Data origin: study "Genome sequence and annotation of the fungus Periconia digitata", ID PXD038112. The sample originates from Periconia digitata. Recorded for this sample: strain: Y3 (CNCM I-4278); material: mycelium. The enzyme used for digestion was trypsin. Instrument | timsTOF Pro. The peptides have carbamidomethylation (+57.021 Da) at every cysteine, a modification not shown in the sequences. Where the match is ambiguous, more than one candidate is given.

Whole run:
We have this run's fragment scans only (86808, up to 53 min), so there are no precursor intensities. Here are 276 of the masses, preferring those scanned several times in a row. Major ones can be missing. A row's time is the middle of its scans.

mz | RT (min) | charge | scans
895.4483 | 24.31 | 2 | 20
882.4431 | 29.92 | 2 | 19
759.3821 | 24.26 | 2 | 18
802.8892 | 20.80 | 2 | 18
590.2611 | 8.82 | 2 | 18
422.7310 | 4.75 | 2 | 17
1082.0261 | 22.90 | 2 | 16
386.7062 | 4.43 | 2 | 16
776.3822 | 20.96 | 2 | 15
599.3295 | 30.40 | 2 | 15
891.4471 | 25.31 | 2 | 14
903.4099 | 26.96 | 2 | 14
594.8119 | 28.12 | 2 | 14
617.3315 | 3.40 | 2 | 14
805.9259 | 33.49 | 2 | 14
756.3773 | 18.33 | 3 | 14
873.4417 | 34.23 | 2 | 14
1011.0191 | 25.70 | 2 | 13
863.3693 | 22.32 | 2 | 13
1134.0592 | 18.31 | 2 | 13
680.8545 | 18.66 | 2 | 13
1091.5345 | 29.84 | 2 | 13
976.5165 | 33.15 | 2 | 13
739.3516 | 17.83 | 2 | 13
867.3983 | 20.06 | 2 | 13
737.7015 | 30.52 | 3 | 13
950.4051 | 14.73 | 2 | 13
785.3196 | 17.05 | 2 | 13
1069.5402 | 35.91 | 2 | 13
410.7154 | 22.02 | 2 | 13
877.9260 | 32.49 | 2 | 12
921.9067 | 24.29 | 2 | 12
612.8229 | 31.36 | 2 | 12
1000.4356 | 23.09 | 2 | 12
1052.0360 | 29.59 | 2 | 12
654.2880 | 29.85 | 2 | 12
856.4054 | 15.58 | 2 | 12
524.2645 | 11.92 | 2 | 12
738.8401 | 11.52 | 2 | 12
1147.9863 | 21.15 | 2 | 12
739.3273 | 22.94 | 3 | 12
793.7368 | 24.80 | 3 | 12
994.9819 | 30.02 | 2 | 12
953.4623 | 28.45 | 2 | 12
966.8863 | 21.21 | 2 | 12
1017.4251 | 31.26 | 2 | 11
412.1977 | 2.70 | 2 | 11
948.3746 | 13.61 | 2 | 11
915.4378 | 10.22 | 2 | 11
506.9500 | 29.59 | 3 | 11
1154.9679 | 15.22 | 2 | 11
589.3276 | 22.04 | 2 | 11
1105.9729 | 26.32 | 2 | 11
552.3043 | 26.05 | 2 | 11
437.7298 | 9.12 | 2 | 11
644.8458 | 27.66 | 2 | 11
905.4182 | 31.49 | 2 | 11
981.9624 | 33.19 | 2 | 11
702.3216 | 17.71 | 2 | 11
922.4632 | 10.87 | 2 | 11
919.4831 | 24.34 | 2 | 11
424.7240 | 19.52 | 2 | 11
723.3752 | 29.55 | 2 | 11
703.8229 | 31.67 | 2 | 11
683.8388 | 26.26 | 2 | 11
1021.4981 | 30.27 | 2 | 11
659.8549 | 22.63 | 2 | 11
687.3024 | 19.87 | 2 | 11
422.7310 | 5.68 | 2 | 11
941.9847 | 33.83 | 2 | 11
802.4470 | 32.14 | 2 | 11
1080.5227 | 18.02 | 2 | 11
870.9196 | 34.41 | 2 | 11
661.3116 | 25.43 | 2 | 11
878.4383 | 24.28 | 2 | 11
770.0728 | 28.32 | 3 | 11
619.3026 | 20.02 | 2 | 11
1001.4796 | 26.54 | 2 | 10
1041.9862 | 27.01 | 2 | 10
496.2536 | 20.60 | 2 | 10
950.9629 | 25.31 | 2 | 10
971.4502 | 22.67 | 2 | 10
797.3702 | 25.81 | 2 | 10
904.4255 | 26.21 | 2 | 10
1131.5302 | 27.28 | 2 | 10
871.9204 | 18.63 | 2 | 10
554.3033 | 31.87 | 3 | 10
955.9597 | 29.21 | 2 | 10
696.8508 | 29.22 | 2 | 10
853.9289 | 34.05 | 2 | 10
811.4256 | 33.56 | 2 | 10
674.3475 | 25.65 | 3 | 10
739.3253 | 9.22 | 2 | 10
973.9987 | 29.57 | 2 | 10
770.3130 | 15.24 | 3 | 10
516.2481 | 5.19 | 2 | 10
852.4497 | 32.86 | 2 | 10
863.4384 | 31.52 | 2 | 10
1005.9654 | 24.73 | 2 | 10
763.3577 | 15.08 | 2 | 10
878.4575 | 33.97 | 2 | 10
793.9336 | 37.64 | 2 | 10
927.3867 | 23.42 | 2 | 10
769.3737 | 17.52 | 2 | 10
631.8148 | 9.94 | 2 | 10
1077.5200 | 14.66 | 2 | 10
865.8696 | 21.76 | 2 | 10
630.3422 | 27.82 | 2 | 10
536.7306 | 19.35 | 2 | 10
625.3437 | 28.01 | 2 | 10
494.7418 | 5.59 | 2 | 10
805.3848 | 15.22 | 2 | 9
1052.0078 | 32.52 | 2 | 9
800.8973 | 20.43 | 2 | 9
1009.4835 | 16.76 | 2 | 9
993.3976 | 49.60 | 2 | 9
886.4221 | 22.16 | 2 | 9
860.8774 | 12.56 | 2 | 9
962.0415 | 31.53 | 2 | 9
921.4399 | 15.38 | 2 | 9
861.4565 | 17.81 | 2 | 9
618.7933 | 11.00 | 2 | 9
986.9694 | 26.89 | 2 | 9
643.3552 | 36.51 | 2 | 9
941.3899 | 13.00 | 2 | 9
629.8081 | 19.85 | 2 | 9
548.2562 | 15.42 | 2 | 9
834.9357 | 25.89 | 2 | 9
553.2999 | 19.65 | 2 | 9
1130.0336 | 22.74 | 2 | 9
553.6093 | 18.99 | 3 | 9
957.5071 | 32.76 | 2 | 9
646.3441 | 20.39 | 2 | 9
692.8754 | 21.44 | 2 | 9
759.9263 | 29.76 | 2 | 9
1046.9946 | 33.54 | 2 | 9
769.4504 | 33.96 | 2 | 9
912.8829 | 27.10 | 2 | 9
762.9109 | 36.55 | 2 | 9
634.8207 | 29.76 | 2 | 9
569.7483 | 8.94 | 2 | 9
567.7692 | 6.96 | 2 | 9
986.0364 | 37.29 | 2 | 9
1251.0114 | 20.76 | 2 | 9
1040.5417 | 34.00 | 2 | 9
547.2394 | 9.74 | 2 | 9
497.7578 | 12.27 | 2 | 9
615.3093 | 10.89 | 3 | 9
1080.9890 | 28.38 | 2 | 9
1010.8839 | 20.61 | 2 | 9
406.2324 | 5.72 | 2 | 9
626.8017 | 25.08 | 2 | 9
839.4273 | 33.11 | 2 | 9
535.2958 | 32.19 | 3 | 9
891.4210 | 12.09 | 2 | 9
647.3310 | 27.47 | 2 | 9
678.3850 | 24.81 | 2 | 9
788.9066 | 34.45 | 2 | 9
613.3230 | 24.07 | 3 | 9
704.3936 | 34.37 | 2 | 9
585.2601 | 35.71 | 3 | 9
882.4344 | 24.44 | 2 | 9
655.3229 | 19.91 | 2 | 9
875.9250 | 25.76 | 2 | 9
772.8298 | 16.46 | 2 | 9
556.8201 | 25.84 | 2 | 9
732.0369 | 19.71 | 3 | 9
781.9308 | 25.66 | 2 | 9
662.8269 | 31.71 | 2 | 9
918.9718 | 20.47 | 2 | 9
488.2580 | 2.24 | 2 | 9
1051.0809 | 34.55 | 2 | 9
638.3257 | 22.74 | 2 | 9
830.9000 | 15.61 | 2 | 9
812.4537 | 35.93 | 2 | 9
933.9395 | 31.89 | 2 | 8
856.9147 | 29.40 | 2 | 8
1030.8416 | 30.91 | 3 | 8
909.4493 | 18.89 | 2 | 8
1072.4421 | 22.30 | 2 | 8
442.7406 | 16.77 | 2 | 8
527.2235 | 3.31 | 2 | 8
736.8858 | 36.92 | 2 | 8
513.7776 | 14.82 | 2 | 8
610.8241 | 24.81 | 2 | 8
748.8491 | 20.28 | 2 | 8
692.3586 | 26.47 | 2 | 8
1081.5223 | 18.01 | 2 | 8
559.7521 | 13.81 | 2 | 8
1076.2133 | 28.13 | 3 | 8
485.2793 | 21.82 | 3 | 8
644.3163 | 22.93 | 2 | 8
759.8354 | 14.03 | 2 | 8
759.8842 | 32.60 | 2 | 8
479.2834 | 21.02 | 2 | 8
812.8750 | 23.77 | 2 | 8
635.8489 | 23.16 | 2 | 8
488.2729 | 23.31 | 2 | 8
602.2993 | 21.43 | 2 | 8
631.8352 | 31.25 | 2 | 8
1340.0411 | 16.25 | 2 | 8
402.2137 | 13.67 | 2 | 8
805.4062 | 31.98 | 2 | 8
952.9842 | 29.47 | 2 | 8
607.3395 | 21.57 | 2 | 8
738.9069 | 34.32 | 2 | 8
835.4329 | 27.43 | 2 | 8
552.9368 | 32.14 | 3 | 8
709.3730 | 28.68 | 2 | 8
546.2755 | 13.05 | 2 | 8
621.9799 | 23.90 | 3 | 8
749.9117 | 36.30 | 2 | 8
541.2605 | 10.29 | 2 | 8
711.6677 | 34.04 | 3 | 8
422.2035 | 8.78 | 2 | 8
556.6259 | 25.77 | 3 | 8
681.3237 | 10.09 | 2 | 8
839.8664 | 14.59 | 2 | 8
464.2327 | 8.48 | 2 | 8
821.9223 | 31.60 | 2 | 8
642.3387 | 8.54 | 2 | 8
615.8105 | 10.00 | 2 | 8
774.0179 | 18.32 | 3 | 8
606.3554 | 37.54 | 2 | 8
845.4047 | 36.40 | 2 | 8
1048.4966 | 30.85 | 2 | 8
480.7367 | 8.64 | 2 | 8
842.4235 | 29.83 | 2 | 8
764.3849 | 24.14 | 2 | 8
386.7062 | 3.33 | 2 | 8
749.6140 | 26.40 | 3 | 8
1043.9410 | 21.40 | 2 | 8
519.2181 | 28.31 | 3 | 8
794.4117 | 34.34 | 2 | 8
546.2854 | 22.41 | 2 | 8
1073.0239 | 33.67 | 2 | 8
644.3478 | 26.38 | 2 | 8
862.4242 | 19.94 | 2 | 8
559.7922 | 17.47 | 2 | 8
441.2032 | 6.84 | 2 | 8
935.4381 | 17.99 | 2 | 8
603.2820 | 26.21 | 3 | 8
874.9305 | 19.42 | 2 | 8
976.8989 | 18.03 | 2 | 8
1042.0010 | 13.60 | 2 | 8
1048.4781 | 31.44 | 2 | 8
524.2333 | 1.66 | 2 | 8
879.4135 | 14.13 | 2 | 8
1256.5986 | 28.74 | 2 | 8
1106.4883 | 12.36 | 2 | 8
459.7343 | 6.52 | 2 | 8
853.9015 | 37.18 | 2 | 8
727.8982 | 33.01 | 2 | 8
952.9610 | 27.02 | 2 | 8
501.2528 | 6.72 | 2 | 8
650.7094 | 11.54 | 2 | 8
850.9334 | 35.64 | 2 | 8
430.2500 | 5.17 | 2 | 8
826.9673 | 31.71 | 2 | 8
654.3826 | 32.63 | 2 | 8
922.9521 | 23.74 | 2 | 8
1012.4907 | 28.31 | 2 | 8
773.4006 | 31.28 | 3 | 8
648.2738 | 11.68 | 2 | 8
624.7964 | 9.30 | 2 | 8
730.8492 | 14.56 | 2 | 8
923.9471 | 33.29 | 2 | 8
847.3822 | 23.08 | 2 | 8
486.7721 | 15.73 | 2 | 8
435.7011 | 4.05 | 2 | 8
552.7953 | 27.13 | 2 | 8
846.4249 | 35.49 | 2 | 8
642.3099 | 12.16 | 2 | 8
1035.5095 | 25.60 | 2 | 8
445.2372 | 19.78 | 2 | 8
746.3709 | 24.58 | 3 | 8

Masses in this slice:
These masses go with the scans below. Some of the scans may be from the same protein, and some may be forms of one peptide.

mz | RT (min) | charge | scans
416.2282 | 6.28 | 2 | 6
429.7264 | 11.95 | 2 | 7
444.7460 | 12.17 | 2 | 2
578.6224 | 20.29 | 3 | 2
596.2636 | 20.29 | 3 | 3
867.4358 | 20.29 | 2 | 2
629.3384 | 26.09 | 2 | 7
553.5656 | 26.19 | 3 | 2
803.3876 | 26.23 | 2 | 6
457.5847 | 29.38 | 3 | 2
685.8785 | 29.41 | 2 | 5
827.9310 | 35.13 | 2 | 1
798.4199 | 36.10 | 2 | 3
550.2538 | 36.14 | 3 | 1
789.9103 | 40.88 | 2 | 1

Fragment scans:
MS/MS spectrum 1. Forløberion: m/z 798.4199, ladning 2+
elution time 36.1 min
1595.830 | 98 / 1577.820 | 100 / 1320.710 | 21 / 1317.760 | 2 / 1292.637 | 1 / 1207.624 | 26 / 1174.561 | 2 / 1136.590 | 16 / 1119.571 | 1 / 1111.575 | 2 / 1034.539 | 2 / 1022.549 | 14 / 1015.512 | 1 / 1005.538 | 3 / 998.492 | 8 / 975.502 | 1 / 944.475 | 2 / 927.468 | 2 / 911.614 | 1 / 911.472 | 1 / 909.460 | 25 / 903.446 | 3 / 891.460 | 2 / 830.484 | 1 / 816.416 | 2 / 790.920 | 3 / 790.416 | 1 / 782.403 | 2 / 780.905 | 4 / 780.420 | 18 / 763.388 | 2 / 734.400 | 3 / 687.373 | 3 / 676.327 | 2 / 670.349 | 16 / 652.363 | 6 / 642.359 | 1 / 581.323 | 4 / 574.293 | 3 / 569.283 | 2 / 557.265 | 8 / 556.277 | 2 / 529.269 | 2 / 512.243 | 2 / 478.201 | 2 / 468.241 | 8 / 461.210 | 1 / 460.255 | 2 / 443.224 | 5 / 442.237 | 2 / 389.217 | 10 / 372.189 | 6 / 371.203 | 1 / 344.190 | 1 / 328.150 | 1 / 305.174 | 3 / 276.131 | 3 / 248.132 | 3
Proposed sequence: QFIANLEQALYASK
Certainty: high, 99%
Could also be: -
Explained peaks: {"305.174": "y3", "468.241": "y4", "581.323": "y5", "652.363": "y6", "780.420": "y7", "909.460": "y8", "1022.549": "y9", "1136.590": "y10", "1207.624": "y11", "1320.710": "y12", "734.400": "y13^2+", "276.131": "b2", "389.217": "b3", "460.255": "b4", "574.293": "b5", "687.373": "b6", "816.416": "b7", "944.475": "b8", "1015.512": "b9", "763.388": "y7-NH3", "891.460": "y8-H2O", "1005.538": "y9-NH3", "1119.571": "y10-NH3", "371.203": "b3-H2O", "372.189": "b3-NH3", "442.237": "b4-H2O", "443.224": "b4-NH3", "556.277": "b5-H2O", "557.265": "b5-NH3", "670.349": "b6-NH3", "927.468": "b8-NH3", "998.492": "b9-NH3", "1111.575": "b10-NH3", "1595.830": "p"}

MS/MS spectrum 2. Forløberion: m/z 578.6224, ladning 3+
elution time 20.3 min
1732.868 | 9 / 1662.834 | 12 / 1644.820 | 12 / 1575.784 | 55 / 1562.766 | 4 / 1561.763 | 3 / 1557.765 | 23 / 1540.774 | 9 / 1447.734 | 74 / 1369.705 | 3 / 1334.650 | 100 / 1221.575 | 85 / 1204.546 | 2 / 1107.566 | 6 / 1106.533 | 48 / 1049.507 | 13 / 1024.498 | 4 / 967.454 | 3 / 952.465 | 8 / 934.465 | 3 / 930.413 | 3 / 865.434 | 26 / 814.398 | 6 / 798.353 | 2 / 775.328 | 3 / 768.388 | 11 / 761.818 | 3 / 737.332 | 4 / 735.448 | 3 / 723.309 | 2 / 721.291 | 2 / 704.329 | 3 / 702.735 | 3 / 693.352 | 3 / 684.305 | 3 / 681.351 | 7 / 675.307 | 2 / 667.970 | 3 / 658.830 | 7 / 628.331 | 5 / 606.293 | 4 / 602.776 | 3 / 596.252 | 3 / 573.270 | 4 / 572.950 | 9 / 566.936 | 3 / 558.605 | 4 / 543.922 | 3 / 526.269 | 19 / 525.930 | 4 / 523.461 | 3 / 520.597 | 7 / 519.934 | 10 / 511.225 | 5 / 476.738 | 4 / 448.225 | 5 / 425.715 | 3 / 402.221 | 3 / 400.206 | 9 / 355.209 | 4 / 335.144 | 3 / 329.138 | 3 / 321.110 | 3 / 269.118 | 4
Proposed sequence: ASQLLDGPSPSFSGDKK
Certainty: high, 99%
Could also be: -
Explained peaks: {"681.351": "y6", "768.388": "y7", "865.434": "y8", "952.465": "y9", "476.738": "y9^2+", "1049.507": "y10", "1106.533": "y11", "1221.575": "y12", "1334.650": "y13", "1447.734": "y14", "1575.784": "y15", "1662.834": "y16", "628.331": "b6", "934.465": "y9-H2O", "1204.546": "y12-NH3", "602.776": "y12-NH3^2+", "658.830": "y13-H2O^2+", "1557.765": "y15-H2O", "1644.820": "y16-H2O", "269.118": "b3-H2O", "572.950": "p-NH3^3+"}

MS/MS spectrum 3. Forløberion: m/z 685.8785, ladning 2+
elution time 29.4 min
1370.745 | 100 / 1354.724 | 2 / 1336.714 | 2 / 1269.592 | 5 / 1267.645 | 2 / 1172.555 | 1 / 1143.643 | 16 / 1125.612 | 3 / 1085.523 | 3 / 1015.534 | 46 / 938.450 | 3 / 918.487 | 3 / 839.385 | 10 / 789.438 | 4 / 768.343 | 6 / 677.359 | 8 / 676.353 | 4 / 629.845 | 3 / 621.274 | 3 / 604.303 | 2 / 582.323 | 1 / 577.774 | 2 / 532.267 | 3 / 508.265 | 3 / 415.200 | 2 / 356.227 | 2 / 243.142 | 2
Proposed sequence: LNKPEIALMWR
Certainty: high, 99%
Could also be: -
Explained peaks: {"676.353": "y5", "789.438": "y6", "918.487": "y7", "1015.534": "y8", "508.265": "y8^2+", "1143.643": "y9", "356.227": "b3", "582.323": "b5", "1125.612": "y9-H2O", "677.359": "p-NH3^2+", "1370.745": "p"}

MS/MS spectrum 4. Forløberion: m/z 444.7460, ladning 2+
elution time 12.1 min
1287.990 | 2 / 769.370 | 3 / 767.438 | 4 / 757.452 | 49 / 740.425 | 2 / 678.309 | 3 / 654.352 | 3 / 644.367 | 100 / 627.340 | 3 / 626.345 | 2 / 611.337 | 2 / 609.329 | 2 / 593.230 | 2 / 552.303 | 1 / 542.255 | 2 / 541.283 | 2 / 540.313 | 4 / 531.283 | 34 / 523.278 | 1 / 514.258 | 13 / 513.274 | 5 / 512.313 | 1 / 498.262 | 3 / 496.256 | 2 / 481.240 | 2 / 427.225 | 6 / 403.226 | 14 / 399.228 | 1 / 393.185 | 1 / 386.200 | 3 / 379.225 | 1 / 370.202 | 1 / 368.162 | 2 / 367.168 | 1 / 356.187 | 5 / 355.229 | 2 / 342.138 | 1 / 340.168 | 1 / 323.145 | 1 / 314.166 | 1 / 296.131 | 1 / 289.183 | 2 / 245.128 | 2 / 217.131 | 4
Proposed sequence: MLIQNAAK
Certainty: high, 99%
Could also be: -
Explained peaks: {"289.183": "y3", "403.226": "y4", "531.283": "y5", "644.367": "y6", "757.452": "y7", "379.225": "y7^2+", "245.128": "b2", "386.200": "y4-NH3", "514.258": "y5-NH3", "627.340": "y6-NH3", "740.425": "y7-NH3", "217.131": "a2", "355.229": "internal-LIQ", "356.187": "internal-IQN", "427.225": "internal-IQNA"}

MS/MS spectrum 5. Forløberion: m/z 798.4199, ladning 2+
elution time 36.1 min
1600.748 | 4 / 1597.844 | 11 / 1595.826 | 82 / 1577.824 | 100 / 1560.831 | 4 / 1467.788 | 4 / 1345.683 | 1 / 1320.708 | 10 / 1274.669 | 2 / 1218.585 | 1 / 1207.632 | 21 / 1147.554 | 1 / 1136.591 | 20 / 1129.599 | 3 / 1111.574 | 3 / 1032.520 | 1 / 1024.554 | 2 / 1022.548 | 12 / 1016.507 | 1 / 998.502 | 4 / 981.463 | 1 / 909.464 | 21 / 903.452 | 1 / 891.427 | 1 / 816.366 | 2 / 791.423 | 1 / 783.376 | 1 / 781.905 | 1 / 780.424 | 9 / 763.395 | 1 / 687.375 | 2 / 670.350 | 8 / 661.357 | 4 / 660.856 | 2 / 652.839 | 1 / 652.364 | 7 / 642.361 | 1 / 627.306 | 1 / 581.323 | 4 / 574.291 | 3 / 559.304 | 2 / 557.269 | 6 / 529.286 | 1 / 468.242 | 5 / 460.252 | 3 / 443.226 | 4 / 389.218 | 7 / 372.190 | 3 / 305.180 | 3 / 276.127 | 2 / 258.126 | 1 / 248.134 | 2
The same precursor as scan 1 and at about the same time. Shared peaks include that scan's y5, y6, y7, y8, y9, y10, y11 and y12.
Proposed sequence: QFIANLEQALYASK
Certainty: high, 99%
Could also be: -
Explained peaks: {"305.180": "y3", "468.242": "y4", "581.323": "y5", "652.364": "y6", "780.424": "y7", "909.464": "y8", "1022.548": "y9", "1136.591": "y10", "1207.632": "y11", "1320.708": "y12", "660.856": "y12^2+", "1467.788": "y13", "389.218": "b3", "460.252": "b4", "574.291": "b5", "687.375": "b6", "763.395": "y7-NH3", "258.126": "b2-H2O", "372.190": "b3-NH3", "443.226": "b4-NH3", "557.269": "b5-NH3", "670.350": "b6-NH3", "998.502": "b9-NH3", "1111.574": "b10-NH3", "1345.683": "b12-NH3", "1595.826": "p"}

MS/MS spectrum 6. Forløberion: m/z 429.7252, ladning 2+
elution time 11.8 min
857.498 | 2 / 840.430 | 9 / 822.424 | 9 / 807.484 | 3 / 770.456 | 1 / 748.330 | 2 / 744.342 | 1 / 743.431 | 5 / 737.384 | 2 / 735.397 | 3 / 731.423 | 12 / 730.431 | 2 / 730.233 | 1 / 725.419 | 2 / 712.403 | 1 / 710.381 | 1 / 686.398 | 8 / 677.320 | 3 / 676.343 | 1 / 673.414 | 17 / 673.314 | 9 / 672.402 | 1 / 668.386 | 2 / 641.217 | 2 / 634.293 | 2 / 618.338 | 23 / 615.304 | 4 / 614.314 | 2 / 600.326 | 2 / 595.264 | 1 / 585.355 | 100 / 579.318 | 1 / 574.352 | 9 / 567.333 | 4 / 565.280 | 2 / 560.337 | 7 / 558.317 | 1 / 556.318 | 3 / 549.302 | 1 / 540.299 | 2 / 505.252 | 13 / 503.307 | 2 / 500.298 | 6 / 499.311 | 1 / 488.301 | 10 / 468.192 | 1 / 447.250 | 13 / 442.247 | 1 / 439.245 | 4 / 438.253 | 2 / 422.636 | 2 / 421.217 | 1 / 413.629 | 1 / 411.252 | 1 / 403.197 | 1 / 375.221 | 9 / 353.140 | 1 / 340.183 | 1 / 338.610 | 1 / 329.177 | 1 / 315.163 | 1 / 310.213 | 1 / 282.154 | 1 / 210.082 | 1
Proposed sequence: DGTPIVEK
Certainty: fairly high, 85%
Could also be: -
Explained peaks: {"375.221": "y3", "488.301": "y4", "585.355": "y5", "686.398": "y6", "743.431": "y7", "668.386": "y6-H2O", "725.419": "y7-H2O", "353.140": "b4-H2O", "421.217": "p-NH3^2+"}

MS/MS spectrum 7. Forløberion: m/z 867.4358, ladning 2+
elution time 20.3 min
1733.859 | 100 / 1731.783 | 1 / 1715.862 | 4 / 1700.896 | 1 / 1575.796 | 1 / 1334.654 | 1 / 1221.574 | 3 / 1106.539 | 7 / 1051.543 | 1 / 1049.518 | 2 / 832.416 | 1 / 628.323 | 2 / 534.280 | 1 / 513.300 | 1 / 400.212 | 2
Same neutral mass as scan 2, in a different charge state and at about the same time. Shared peaks include that scan's b6, y10, y11, y12, y13 and y15.
Proposed sequence: ASQLLDGPSPSFSGDKK
Certainty: fairly high, 90%
Could also be: -
Explained peaks: {"534.280": "y5", "1049.518": "y10", "1106.539": "y11", "1221.574": "y12", "1334.654": "y13", "1575.796": "y15", "400.212": "b4", "513.300": "b5", "628.323": "b6", "1733.859": "p"}

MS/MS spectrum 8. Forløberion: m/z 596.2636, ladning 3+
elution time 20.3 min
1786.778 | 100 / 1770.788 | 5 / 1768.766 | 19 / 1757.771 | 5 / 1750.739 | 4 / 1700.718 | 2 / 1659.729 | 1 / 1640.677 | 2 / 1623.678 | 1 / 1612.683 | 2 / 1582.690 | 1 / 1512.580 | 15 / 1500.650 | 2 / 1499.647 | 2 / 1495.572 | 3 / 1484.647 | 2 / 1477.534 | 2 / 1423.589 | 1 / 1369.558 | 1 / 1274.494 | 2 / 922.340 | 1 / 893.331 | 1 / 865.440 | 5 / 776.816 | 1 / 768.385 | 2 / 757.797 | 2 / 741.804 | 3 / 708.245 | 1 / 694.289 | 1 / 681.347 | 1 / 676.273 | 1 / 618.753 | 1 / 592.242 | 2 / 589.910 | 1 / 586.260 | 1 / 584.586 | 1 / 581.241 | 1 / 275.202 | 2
Against scan 2, this peptide measures about 52.92 Da heavier. Recurring here: scan 2's y6, y7 and y8. Shifted by that mass: scan 2's y12 to 1274.494, y14 to 1500.650.
Proposed sequence: ASQLLDGPSPSFSGDKK with an iron(III) ion in place of three protons (+52.911 Da); the site is not settled
Certainty: fairly high, 90%
Could also be: -
Explained peaks: {"681.347": "y6", "768.385": "y7", "865.440": "y8", "1274.494": "y12", "694.289": "y13^2+", "1500.650": "y14", "922.340": "b9", "1512.580": "b15", "1640.677": "b16", "1369.558": "y13-H2O", "1495.572": "b15-NH3", "1612.683": "a16", "1786.778": "p"}

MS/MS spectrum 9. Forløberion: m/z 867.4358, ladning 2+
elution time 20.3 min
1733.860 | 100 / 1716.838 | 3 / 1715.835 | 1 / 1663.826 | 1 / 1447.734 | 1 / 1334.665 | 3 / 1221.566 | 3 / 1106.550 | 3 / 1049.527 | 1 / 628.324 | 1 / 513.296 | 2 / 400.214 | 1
Same precursor as scan 7 and at about the same time. The peaks in common include scan 7's b4, b5, b6, y10, y11, y12 and y13.
Proposed sequence: ASQLLDGPSPSFSGDKK
Certainty: fairly high, 90%
Could also be: -
Explained peaks: {"1049.527": "y10", "1106.550": "y11", "1221.566": "y12", "1334.665": "y13", "1447.734": "y14", "400.214": "b4", "513.296": "b5", "628.324": "b6", "1733.860": "p"}

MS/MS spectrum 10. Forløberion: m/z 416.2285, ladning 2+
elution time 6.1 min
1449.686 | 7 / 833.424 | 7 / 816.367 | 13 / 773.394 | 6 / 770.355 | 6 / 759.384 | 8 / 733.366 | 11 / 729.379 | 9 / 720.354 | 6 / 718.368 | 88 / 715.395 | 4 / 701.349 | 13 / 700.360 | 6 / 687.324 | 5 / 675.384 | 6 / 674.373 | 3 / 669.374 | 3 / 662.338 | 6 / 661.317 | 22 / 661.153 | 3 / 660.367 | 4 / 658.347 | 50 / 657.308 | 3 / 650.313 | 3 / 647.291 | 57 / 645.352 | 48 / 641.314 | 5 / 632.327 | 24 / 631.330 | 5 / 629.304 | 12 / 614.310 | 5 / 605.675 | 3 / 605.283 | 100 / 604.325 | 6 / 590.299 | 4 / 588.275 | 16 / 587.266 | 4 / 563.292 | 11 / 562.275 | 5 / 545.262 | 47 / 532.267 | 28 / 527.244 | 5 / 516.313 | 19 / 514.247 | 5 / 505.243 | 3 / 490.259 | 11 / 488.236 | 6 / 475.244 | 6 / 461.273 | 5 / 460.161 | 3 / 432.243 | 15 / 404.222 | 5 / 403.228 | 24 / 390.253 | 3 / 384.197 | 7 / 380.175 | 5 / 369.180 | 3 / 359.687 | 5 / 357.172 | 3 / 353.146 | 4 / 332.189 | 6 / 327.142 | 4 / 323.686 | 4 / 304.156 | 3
Proposed sequence: ILDSAGQK
Certainty: high, 98%
Could also be: -
Explained peaks: {"332.189": "y3", "403.228": "y4", "490.259": "y5", "605.283": "y6", "718.368": "y7", "359.687": "y7^2+", "587.266": "y6-H2O", "700.360": "y7-H2O", "701.349": "y7-NH3"}

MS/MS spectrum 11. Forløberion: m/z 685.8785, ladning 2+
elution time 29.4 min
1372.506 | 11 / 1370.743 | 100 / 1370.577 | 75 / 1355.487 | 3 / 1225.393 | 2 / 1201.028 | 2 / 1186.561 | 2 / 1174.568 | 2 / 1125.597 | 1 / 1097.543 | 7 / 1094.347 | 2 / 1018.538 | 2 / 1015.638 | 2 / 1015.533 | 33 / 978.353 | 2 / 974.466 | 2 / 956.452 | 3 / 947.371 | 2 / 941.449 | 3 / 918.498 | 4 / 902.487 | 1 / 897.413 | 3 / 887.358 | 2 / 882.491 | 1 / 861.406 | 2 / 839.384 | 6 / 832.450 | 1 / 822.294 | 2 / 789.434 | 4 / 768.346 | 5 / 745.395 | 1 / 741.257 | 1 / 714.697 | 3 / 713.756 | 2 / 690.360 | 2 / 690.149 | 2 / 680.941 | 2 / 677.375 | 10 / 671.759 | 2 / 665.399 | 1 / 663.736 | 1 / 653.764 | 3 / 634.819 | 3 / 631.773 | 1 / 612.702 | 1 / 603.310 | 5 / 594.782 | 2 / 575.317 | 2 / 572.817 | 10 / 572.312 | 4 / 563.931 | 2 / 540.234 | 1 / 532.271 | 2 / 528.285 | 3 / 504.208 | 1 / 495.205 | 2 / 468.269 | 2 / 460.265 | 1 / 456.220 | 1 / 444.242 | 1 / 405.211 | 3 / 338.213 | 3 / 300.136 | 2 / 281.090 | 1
The same precursor as scan 3 and at about the same time. The peaks in common include scan 3's y6, y7 and y8.
Proposed sequence: LNKPEIALMWR
Certainty: fairly high, 90%
Could also be: -
Explained peaks: {"789.434": "y6", "918.498": "y7", "1015.533": "y8", "572.312": "y9^2+", "338.213": "b3-H2O", "677.375": "p-NH3^2+"}

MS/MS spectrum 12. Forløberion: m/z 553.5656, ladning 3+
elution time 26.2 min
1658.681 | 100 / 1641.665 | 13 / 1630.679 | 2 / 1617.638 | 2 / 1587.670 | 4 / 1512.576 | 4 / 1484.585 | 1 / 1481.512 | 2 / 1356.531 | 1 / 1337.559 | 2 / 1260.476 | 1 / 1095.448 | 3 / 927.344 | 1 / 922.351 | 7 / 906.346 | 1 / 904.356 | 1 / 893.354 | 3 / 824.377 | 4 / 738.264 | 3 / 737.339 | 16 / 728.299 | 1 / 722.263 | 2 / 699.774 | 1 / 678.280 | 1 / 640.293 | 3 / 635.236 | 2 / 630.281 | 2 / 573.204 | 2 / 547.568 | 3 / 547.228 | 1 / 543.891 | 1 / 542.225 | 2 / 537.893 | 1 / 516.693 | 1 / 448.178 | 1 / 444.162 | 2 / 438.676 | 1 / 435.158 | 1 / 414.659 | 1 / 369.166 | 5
Proposed sequence: ASQLLDGPSPSFSGDK + an iron(III) ion in place of three protons (+52.911 Da) (site open)
Certainty: low, 40%
Could also be: -
Explained peaks: {"640.293": "y6", "737.339": "y7", "824.377": "y8", "1587.670": "y15", "738.264": "b7", "922.351": "b9", "1512.576": "b15", "678.280": "y13-NH3^2+", "1484.585": "a15", "547.568": "p-H2O^3+", "1658.681": "p"}

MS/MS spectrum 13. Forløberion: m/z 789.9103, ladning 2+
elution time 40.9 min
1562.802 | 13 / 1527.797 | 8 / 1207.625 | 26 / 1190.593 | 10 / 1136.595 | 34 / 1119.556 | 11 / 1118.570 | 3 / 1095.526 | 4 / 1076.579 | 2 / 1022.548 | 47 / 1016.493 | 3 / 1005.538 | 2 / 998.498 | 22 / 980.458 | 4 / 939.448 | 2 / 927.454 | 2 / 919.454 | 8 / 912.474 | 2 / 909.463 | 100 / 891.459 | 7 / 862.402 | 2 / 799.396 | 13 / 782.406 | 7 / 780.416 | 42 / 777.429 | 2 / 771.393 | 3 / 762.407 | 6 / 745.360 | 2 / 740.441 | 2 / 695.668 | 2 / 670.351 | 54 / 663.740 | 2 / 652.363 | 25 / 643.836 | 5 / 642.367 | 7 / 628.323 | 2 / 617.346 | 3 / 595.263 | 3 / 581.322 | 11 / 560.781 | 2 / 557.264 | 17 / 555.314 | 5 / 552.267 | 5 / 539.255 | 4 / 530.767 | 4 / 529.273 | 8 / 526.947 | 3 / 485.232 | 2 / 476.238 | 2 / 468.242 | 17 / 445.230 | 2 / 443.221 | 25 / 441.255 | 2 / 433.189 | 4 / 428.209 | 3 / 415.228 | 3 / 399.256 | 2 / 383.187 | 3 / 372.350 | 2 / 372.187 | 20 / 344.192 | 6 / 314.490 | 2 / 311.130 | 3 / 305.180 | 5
Compared with scan 1, the neutral mass is about 17.02 Da lighter. The peaks in common include scan 1's y4, y5, y6, y7, y8, y9, y10 and y11. Shifted by that mass: scan 1's b5 to 557.264, b6 to 670.351, b7 to 799.396, b8 to 927.454, b9 to 998.498.
Proposed sequence: [Gln->pyro-Glu]-QFIANLEQALYASK
Certainty: high, 99%
Could also be: -
Explained peaks: {"305.180": "y3", "468.242": "y4", "581.322": "y5", "652.363": "y6", "780.416": "y7", "909.463": "y8", "1022.548": "y9", "1136.595": "y10", "1207.625": "y11", "372.187": "b3", "443.221": "b4", "557.264": "b5", "670.351": "b6", "799.396": "b7", "927.454": "b8", "998.498": "b9", "762.407": "y7-H2O", "891.459": "y8-H2O", "1118.570": "y10-H2O", "1119.556": "y10-NH3", "1190.593": "y11-NH3", "539.255": "b5-H2O", "344.192": "a3", "529.273": "a5", "428.209": "internal-ANLE", "485.232": "internal-NLEQ"}

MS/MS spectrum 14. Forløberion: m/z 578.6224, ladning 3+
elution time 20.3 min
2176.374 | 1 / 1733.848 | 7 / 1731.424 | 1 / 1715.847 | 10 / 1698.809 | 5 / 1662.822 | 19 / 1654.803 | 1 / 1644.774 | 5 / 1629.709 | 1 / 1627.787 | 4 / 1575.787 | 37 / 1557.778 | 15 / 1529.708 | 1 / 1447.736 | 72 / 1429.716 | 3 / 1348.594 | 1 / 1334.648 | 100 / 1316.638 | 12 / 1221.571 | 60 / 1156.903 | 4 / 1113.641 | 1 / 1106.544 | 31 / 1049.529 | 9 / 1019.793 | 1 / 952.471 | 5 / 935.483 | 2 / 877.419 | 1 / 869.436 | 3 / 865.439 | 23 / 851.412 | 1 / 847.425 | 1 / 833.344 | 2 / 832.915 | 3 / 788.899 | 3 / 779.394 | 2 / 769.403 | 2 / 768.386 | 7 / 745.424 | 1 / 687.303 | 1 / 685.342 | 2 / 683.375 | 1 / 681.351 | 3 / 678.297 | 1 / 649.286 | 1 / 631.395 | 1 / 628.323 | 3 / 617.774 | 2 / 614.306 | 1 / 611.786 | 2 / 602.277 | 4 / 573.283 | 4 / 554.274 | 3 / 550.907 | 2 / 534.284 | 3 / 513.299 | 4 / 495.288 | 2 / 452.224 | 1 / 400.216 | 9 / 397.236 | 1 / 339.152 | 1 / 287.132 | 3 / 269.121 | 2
Same precursor as scan 2 and at about the same time. Shared peaks include scan 2's y9, y10, y11, y12, y13, y14, y15 and y16.
Proposed sequence: ASQLLDGPSPSFSGDKK
Certainty: high, 99%
Could also be: -
Explained peaks: {"534.284": "y5", "681.351": "y6", "768.386": "y7", "865.439": "y8", "952.471": "y9", "1049.529": "y10", "1106.544": "y11", "1221.571": "y12", "1334.648": "y13", "1447.736": "y14", "1575.787": "y15", "1662.822": "y16", "287.132": "b3", "400.216": "b4", "513.299": "b5", "628.323": "b6", "685.342": "b7", "869.436": "b9", "847.425": "y8-H2O", "602.277": "y12-H2O^2+", "1316.638": "y13-H2O", "1429.716": "y14-H2O", "1557.778": "y15-H2O", "779.394": "y15-H2O^2+", "269.121": "b3-H2O", "495.288": "b5-H2O", "851.412": "b9-H2O", "1733.848": "p"}

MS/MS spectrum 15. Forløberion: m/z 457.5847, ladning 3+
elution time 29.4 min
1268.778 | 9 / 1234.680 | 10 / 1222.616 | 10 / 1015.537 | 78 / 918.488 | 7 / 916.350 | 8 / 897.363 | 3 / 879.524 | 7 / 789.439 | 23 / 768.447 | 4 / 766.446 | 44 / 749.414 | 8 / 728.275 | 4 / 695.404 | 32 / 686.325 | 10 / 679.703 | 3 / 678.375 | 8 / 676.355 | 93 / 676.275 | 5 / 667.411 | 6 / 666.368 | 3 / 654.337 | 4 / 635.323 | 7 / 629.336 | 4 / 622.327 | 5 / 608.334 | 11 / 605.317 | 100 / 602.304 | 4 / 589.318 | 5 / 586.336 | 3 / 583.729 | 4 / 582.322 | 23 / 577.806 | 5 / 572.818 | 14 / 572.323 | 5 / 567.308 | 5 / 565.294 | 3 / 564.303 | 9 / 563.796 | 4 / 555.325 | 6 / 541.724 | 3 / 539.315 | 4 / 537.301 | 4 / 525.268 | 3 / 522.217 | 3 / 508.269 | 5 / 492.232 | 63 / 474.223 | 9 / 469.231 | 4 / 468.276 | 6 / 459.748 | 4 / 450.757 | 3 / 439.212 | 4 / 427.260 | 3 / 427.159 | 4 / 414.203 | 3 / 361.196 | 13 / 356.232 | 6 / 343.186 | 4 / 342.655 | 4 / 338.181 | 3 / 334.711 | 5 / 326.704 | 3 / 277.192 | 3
The same neutral mass as scan 3, at another charge and at about the same time. Recurring here: scan 3's b3, b5, y5, y6, y7, y8 and y8^2+.
Proposed sequence: LNKPEIALMWR
Certainty: high, 99%
Could also be: -
Explained peaks: {"361.196": "y2", "492.232": "y3", "605.317": "y4", "676.355": "y5", "789.439": "y6", "918.488": "y7", "459.748": "y7^2+", "1015.537": "y8", "508.269": "y8^2+", "572.323": "y9^2+", "629.336": "y10^2+", "356.232": "b3", "582.322": "b5", "695.404": "b6", "766.446": "b7", "879.524": "b8", "343.186": "y2-H2O", "474.223": "y3-H2O", "563.796": "y9-NH3^2+", "564.303": "b5-H2O", "565.294": "b5-NH3", "678.375": "b6-NH3", "749.414": "b7-NH3", "667.411": "a6", "468.276": "internal-KPEI"}

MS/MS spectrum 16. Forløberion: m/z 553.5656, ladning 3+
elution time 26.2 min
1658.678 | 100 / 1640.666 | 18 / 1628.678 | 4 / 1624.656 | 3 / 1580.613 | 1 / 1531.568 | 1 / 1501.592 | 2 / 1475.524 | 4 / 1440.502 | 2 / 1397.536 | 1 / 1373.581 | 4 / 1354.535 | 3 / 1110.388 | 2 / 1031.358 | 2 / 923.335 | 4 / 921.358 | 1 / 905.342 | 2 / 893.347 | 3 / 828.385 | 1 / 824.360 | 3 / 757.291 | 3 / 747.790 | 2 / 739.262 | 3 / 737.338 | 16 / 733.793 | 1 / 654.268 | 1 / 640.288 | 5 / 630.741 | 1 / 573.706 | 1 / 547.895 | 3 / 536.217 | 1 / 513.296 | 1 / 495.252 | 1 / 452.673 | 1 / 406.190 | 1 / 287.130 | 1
Proposed sequence: ASQLLDGPSPSFSGDK and an iron(III) ion in place of three protons (+52.911 Da), position not fixed by the fragments
Certainty: low, 40%
Could also be: -
Explained peaks: {"406.190": "y4", "640.288": "y6", "737.338": "y7", "824.360": "y8", "287.130": "b3", "513.296": "b5", "1397.536": "b14", "1354.535": "y13-H2O", "547.895": "p-NH3^3+", "1658.678": "p"}

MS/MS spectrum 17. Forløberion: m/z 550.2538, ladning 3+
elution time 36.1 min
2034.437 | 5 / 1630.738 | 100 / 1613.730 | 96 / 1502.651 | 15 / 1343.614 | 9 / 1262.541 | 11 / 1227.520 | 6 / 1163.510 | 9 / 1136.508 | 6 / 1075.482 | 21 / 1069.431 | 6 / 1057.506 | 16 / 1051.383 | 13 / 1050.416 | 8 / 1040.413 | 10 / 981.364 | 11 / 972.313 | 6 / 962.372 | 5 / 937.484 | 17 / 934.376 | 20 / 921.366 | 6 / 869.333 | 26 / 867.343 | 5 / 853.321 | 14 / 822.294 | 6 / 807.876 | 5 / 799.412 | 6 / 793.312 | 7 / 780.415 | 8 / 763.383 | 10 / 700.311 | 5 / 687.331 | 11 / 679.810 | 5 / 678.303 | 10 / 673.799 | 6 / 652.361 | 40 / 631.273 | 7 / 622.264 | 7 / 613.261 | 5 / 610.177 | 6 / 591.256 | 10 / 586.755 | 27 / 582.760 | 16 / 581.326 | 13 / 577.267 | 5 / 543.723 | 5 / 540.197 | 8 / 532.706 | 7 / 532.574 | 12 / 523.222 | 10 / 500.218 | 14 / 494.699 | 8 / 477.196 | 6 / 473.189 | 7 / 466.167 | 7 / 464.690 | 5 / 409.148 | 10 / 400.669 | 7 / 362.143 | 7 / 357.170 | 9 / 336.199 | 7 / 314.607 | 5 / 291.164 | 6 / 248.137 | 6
Against scan 1, this peptide measures about 52.91 Da heavier. Recurring here: scan 1's y5, y6 and y7. Shifted by that mass: scan 1's b7 to 869.333, y8 to 962.372, y9 to 1075.482.
Proposed sequence: QFIANLEQALYASK plus an iron(III) ion in place of three protons (+52.911 Da), site not determined
Certainty: fairly high, 90%
Could also be: -
Explained peaks: {"581.326": "y5", "291.164": "y5^2+", "652.361": "y6", "780.415": "y7", "962.372": "y8", "1075.482": "y9", "687.331": "y12^2+", "869.333": "b7", "1502.651": "b13", "763.383": "y7-NH3", "473.189": "y8-NH3^2+", "586.755": "y10-NH3^2+", "622.264": "y11-NH3^2+", "678.303": "y12-H2O^2+", "1050.416": "b9-H2O", "1051.383": "b9-NH3", "1163.510": "b10-H2O", "248.137": "a2"}

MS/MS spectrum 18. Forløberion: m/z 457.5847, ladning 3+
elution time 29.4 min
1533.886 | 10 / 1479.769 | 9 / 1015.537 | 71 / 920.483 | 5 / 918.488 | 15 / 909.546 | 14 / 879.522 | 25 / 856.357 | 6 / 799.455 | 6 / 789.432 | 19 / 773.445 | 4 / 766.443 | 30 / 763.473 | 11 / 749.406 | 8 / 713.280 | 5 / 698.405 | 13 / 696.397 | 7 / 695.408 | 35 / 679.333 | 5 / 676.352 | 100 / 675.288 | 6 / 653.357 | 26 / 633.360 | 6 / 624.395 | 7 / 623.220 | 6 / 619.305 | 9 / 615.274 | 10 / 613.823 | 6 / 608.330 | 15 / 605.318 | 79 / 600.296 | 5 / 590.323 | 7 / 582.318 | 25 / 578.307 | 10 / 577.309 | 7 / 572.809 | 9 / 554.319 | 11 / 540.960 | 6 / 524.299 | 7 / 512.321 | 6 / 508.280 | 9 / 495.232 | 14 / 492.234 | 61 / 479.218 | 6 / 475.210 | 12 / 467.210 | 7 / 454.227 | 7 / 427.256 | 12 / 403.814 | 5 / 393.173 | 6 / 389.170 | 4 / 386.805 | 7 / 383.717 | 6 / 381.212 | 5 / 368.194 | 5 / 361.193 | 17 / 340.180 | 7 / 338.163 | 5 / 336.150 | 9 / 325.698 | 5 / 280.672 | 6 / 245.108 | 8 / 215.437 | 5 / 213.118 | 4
The same precursor as scan 15 and at about the same time. Recurring here: scan 15's y2, y3, y4, y5, y6, y7, y8 and y8^2+.
Proposed sequence: LNKPEIALMWR
Certainty: high, 99%
Could also be: -
Explained peaks: {"361.193": "y2", "492.234": "y3", "605.318": "y4", "676.352": "y5", "789.432": "y6", "918.488": "y7", "1015.537": "y8", "508.280": "y8^2+", "582.318": "b5", "695.408": "b6", "766.443": "b7", "383.717": "b7^2+", "879.522": "b8", "475.210": "y3-NH3", "749.406": "b7-NH3", "590.323": "b10-NH3^2+"}

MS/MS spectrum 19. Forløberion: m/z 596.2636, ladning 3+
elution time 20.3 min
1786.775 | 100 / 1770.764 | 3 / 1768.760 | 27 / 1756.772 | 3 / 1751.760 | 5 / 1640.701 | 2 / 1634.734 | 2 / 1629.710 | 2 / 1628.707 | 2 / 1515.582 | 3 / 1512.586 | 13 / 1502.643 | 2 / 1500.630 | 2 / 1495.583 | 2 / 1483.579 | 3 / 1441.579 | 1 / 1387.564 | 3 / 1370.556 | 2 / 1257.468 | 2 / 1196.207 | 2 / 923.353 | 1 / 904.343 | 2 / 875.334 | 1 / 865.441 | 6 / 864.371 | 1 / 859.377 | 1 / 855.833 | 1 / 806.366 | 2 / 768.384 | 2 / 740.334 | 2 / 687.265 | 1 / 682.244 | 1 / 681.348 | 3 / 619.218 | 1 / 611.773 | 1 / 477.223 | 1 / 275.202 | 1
The same precursor as scan 8 and at about the same time. Recurring here: that scan's b15, b16, y6, y7, y8 and y14.
Proposed sequence: ASQLLDGPSPSFSGDKK and an iron(III) ion in place of three protons (+52.911 Da), position not fixed by the fragments
Certainty: fairly high, 90%
Could also be: -
Explained peaks: {"681.348": "y6", "768.384": "y7", "865.441": "y8", "1387.564": "y13", "1500.630": "y14", "1628.707": "y15", "1512.586": "b15", "1640.701": "b16", "1257.468": "y12-NH3", "1370.556": "y13-NH3", "904.343": "b9-H2O", "1495.583": "b15-NH3", "1786.775": "p", "1629.710": "y15 iso1"}

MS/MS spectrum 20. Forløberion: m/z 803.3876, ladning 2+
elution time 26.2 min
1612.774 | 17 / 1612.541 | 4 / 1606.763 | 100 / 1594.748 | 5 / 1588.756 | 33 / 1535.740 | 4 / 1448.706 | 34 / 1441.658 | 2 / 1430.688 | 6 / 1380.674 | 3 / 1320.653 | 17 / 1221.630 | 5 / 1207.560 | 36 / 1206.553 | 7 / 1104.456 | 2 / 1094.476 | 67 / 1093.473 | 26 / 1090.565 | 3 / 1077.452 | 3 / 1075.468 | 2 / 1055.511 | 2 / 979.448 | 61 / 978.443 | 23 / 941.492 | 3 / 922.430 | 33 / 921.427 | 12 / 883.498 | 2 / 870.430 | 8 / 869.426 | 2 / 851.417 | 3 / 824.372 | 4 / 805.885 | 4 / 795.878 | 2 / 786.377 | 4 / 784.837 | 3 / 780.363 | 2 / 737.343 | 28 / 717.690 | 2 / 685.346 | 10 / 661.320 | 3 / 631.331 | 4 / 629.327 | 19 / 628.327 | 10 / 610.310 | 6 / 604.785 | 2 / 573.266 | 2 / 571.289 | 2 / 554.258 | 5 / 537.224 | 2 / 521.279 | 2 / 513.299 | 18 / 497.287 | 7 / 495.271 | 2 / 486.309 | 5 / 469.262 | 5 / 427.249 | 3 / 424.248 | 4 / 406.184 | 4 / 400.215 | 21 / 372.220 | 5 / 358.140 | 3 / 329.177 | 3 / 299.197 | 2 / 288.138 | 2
Compared with scan 2, the neutral mass is about 128.08 Da lighter. The peaks in common include scan 2's b6. Moved by the same mass: scan 2's y8 to 737.343 (y7 here), y9 to 824.372 (y8 here), y10 to 921.427 (y9 here), y11 to 978.443 (y10 here), y12 to 1093.473 (y11 here).
Proposed sequence: ASQLLDGPSPSFSGDK
Certainty: fairly high, 90%
Could also be: -
Explained peaks: {"406.184": "y4", "737.343": "y7", "824.372": "y8", "921.427": "y9", "978.443": "y10", "1093.473": "y11", "1206.553": "y12", "400.215": "b4", "513.299": "b5", "628.327": "b6", "685.346": "b7", "869.426": "b9", "1075.468": "y11-H2O", "610.310": "b6-H2O", "851.417": "b9-H2O", "1441.658": "b15-H2O", "372.220": "a4", "329.177": "internal-SQL"}

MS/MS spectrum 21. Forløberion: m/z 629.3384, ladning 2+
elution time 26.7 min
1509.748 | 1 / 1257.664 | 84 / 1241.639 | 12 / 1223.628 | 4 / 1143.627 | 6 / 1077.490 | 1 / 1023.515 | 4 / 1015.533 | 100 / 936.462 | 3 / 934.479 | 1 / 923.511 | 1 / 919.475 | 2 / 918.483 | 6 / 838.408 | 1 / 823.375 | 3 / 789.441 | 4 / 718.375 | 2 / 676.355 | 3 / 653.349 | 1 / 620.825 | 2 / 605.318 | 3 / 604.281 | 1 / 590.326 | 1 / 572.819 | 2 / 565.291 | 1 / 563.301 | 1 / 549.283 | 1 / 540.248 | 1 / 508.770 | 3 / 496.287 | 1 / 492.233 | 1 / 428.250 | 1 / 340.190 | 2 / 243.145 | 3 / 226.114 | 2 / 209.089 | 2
Compared with scan 15, the neutral mass is about 113.07 Da lighter. Recurring here: that scan's y3, y4, y5, y6, y7 and y8.
Proposed sequence: NKPEIALMWR
Certainty: high, 99%
Could also be: -
Explained peaks: {"492.233": "y3", "605.318": "y4", "676.355": "y5", "789.441": "y6", "918.483": "y7", "1015.533": "y8", "1143.627": "y9", "243.145": "b2", "340.190": "b3", "653.349": "b6", "226.114": "b2-NH3", "565.291": "b5-NH3", "620.825": "p-NH3^2+", "1257.664": "p"}

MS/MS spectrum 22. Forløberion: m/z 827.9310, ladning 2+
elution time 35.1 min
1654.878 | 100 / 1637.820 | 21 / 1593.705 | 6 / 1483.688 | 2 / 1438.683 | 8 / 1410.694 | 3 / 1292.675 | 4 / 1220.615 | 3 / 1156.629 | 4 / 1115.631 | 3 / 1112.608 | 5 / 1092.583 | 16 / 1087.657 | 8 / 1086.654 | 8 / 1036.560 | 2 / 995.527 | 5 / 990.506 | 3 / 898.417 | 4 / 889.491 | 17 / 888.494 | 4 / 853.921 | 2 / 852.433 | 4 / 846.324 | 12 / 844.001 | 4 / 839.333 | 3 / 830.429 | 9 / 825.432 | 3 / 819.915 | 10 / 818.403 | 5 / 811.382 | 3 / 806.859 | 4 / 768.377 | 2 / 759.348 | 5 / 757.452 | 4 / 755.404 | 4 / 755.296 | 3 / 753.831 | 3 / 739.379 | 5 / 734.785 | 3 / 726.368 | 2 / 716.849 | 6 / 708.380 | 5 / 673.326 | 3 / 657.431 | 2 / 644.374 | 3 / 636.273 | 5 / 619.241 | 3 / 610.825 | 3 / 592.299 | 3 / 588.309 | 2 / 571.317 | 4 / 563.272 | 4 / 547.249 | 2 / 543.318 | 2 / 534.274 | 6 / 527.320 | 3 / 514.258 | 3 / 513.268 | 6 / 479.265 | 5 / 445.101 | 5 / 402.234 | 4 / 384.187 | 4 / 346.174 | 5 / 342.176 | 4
Proposed sequence: ISYAQGFMLIQNAAK
Certainty: fairly high, 85%
Could also be: -
Explained peaks: {"644.374": "y6", "757.452": "y7", "888.494": "y8", "1092.583": "y10", "610.825": "y11^2+", "563.272": "b5", "898.417": "b8", "514.258": "y5-NH3", "346.174": "b3-H2O"}

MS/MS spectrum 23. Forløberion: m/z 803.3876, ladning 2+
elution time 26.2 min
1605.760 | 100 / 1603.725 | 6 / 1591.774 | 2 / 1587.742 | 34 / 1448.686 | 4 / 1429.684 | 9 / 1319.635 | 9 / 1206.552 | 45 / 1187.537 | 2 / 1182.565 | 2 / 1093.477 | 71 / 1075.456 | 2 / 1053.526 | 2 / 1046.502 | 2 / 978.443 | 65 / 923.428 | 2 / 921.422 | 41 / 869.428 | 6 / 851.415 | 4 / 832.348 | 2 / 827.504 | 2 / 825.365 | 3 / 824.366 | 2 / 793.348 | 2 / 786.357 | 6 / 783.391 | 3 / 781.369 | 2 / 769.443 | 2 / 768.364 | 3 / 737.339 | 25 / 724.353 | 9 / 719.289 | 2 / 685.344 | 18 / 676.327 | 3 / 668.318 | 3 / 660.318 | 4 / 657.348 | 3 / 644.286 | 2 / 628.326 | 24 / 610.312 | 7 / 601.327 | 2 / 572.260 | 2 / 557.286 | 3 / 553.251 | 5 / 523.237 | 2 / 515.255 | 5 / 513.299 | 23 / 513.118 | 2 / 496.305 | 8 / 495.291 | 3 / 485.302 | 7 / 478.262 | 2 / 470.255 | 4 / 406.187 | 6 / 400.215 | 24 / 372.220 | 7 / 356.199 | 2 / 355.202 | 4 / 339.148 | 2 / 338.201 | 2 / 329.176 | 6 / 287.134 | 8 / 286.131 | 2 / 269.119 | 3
Same precursor as scan 20 and at about the same time. The peaks in common include that scan's b9, y4, y7, y8, y9, y10, y11 and y12.
Proposed sequence: ASQLLDGPSPSFSGDK
Certainty: high, 99%
Could also be: -
Explained peaks: {"406.187": "y4", "553.251": "y5", "737.339": "y7", "824.366": "y8", "921.422": "y9", "978.443": "y10", "1093.477": "y11", "1206.552": "y12", "1319.635": "y13", "660.318": "y13^2+", "724.353": "y14^2+", "287.134": "b3", "400.215": "b4", "513.299": "b5", "628.326": "b6", "685.344": "b7", "869.428": "b9", "1053.526": "b11", "1075.456": "y11-H2O", "1429.684": "y14-H2O", "269.119": "b3-H2O", "495.291": "b5-H2O", "610.312": "b6-H2O", "668.318": "b7-NH3", "851.415": "b9-H2O", "1182.565": "b12-H2O", "372.220": "a4", "485.302": "a5", "657.348": "a7", "1605.760": "p", "329.176": "internal-SQL", "470.255": "internal-QLLD"}

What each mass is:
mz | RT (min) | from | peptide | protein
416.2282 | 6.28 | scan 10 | ILDSAGQK | 6-phosphogluconate dehydrogenase, decarboxylating (A0A9W4XRT0)
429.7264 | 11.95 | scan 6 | DGTPIVEK | 6-phosphogluconate dehydrogenase, decarboxylating (A0A9W4XRT0)
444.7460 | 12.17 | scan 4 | MLIQNAAK | 6-phosphogluconate dehydrogenase, decarboxylating (A0A9W4XRT0)
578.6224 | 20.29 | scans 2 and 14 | ASQLLDGPSPSFSGDKK | 6-phosphogluconate dehydrogenase, decarboxylating (A0A9W4XRT0)
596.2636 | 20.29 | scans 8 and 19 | ASQLLDGPSPSFSGDKK and an iron(III) ion in place of three protons (+52.911 Da), position not fixed by the fragments | 6-phosphogluconate dehydrogenase, decarboxylating (A0A9W4XRT0)
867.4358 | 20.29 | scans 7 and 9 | ASQLLDGPSPSFSGDKK | 6-phosphogluconate dehydrogenase, decarboxylating (A0A9W4XRT0)
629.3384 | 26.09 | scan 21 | NKPEIALMWR | 6-phosphogluconate dehydrogenase, decarboxylating (A0A9W4XRT0)
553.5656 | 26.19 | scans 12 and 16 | ASQLLDGPSPSFSGDK and an iron(III) ion in place of three protons (+52.911 Da), position not fixed by the fragments (only a guess) | 6-phosphogluconate dehydrogenase, decarboxylating (A0A9W4XRT0), if the peptide is right
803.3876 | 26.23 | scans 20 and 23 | ASQLLDGPSPSFSGDK | 6-phosphogluconate dehydrogenase, decarboxylating (A0A9W4XRT0)
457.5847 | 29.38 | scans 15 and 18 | LNKPEIALMWR | 6-phosphogluconate dehydrogenase, decarboxylating (A0A9W4XRT0)
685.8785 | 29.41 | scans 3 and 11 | LNKPEIALMWR | 6-phosphogluconate dehydrogenase, decarboxylating (A0A9W4XRT0)
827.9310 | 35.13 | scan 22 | ISYAQGFMLIQNAAK | 6-phosphogluconate dehydrogenase, decarboxylating (A0A9W4XRT0)
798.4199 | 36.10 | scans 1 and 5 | QFIANLEQALYASK | 6-phosphogluconate dehydrogenase, decarboxylating (A0A9W4XRT0)
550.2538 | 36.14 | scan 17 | QFIANLEQALYASK with an iron(III) ion in place of three protons (+52.911 Da) (unlocalised) | 6-phosphogluconate dehydrogenase, decarboxylating (A0A9W4XRT0)
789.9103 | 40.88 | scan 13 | [Gln->pyro-Glu]-QFIANLEQALYASK | 6-phosphogluconate dehydrogenase, decarboxylating (A0A9W4XRT0)

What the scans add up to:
- Scans 1, 2, 3, 4, 5, 6, 7, 8, 9, 10, 11, 13, 14, 15, 17, 18, 19, 20, 21, 22 and 23: 9 peptides of 6-phosphogluconate dehydrogenase, decarboxylating (PDIGIT_LOCUS8259, A0A9W4XRT0). These scans cover residues 250-265, 304-334, 336-350 and 356-366 of its 493 residues. Scans 12 and 16 may belong here too.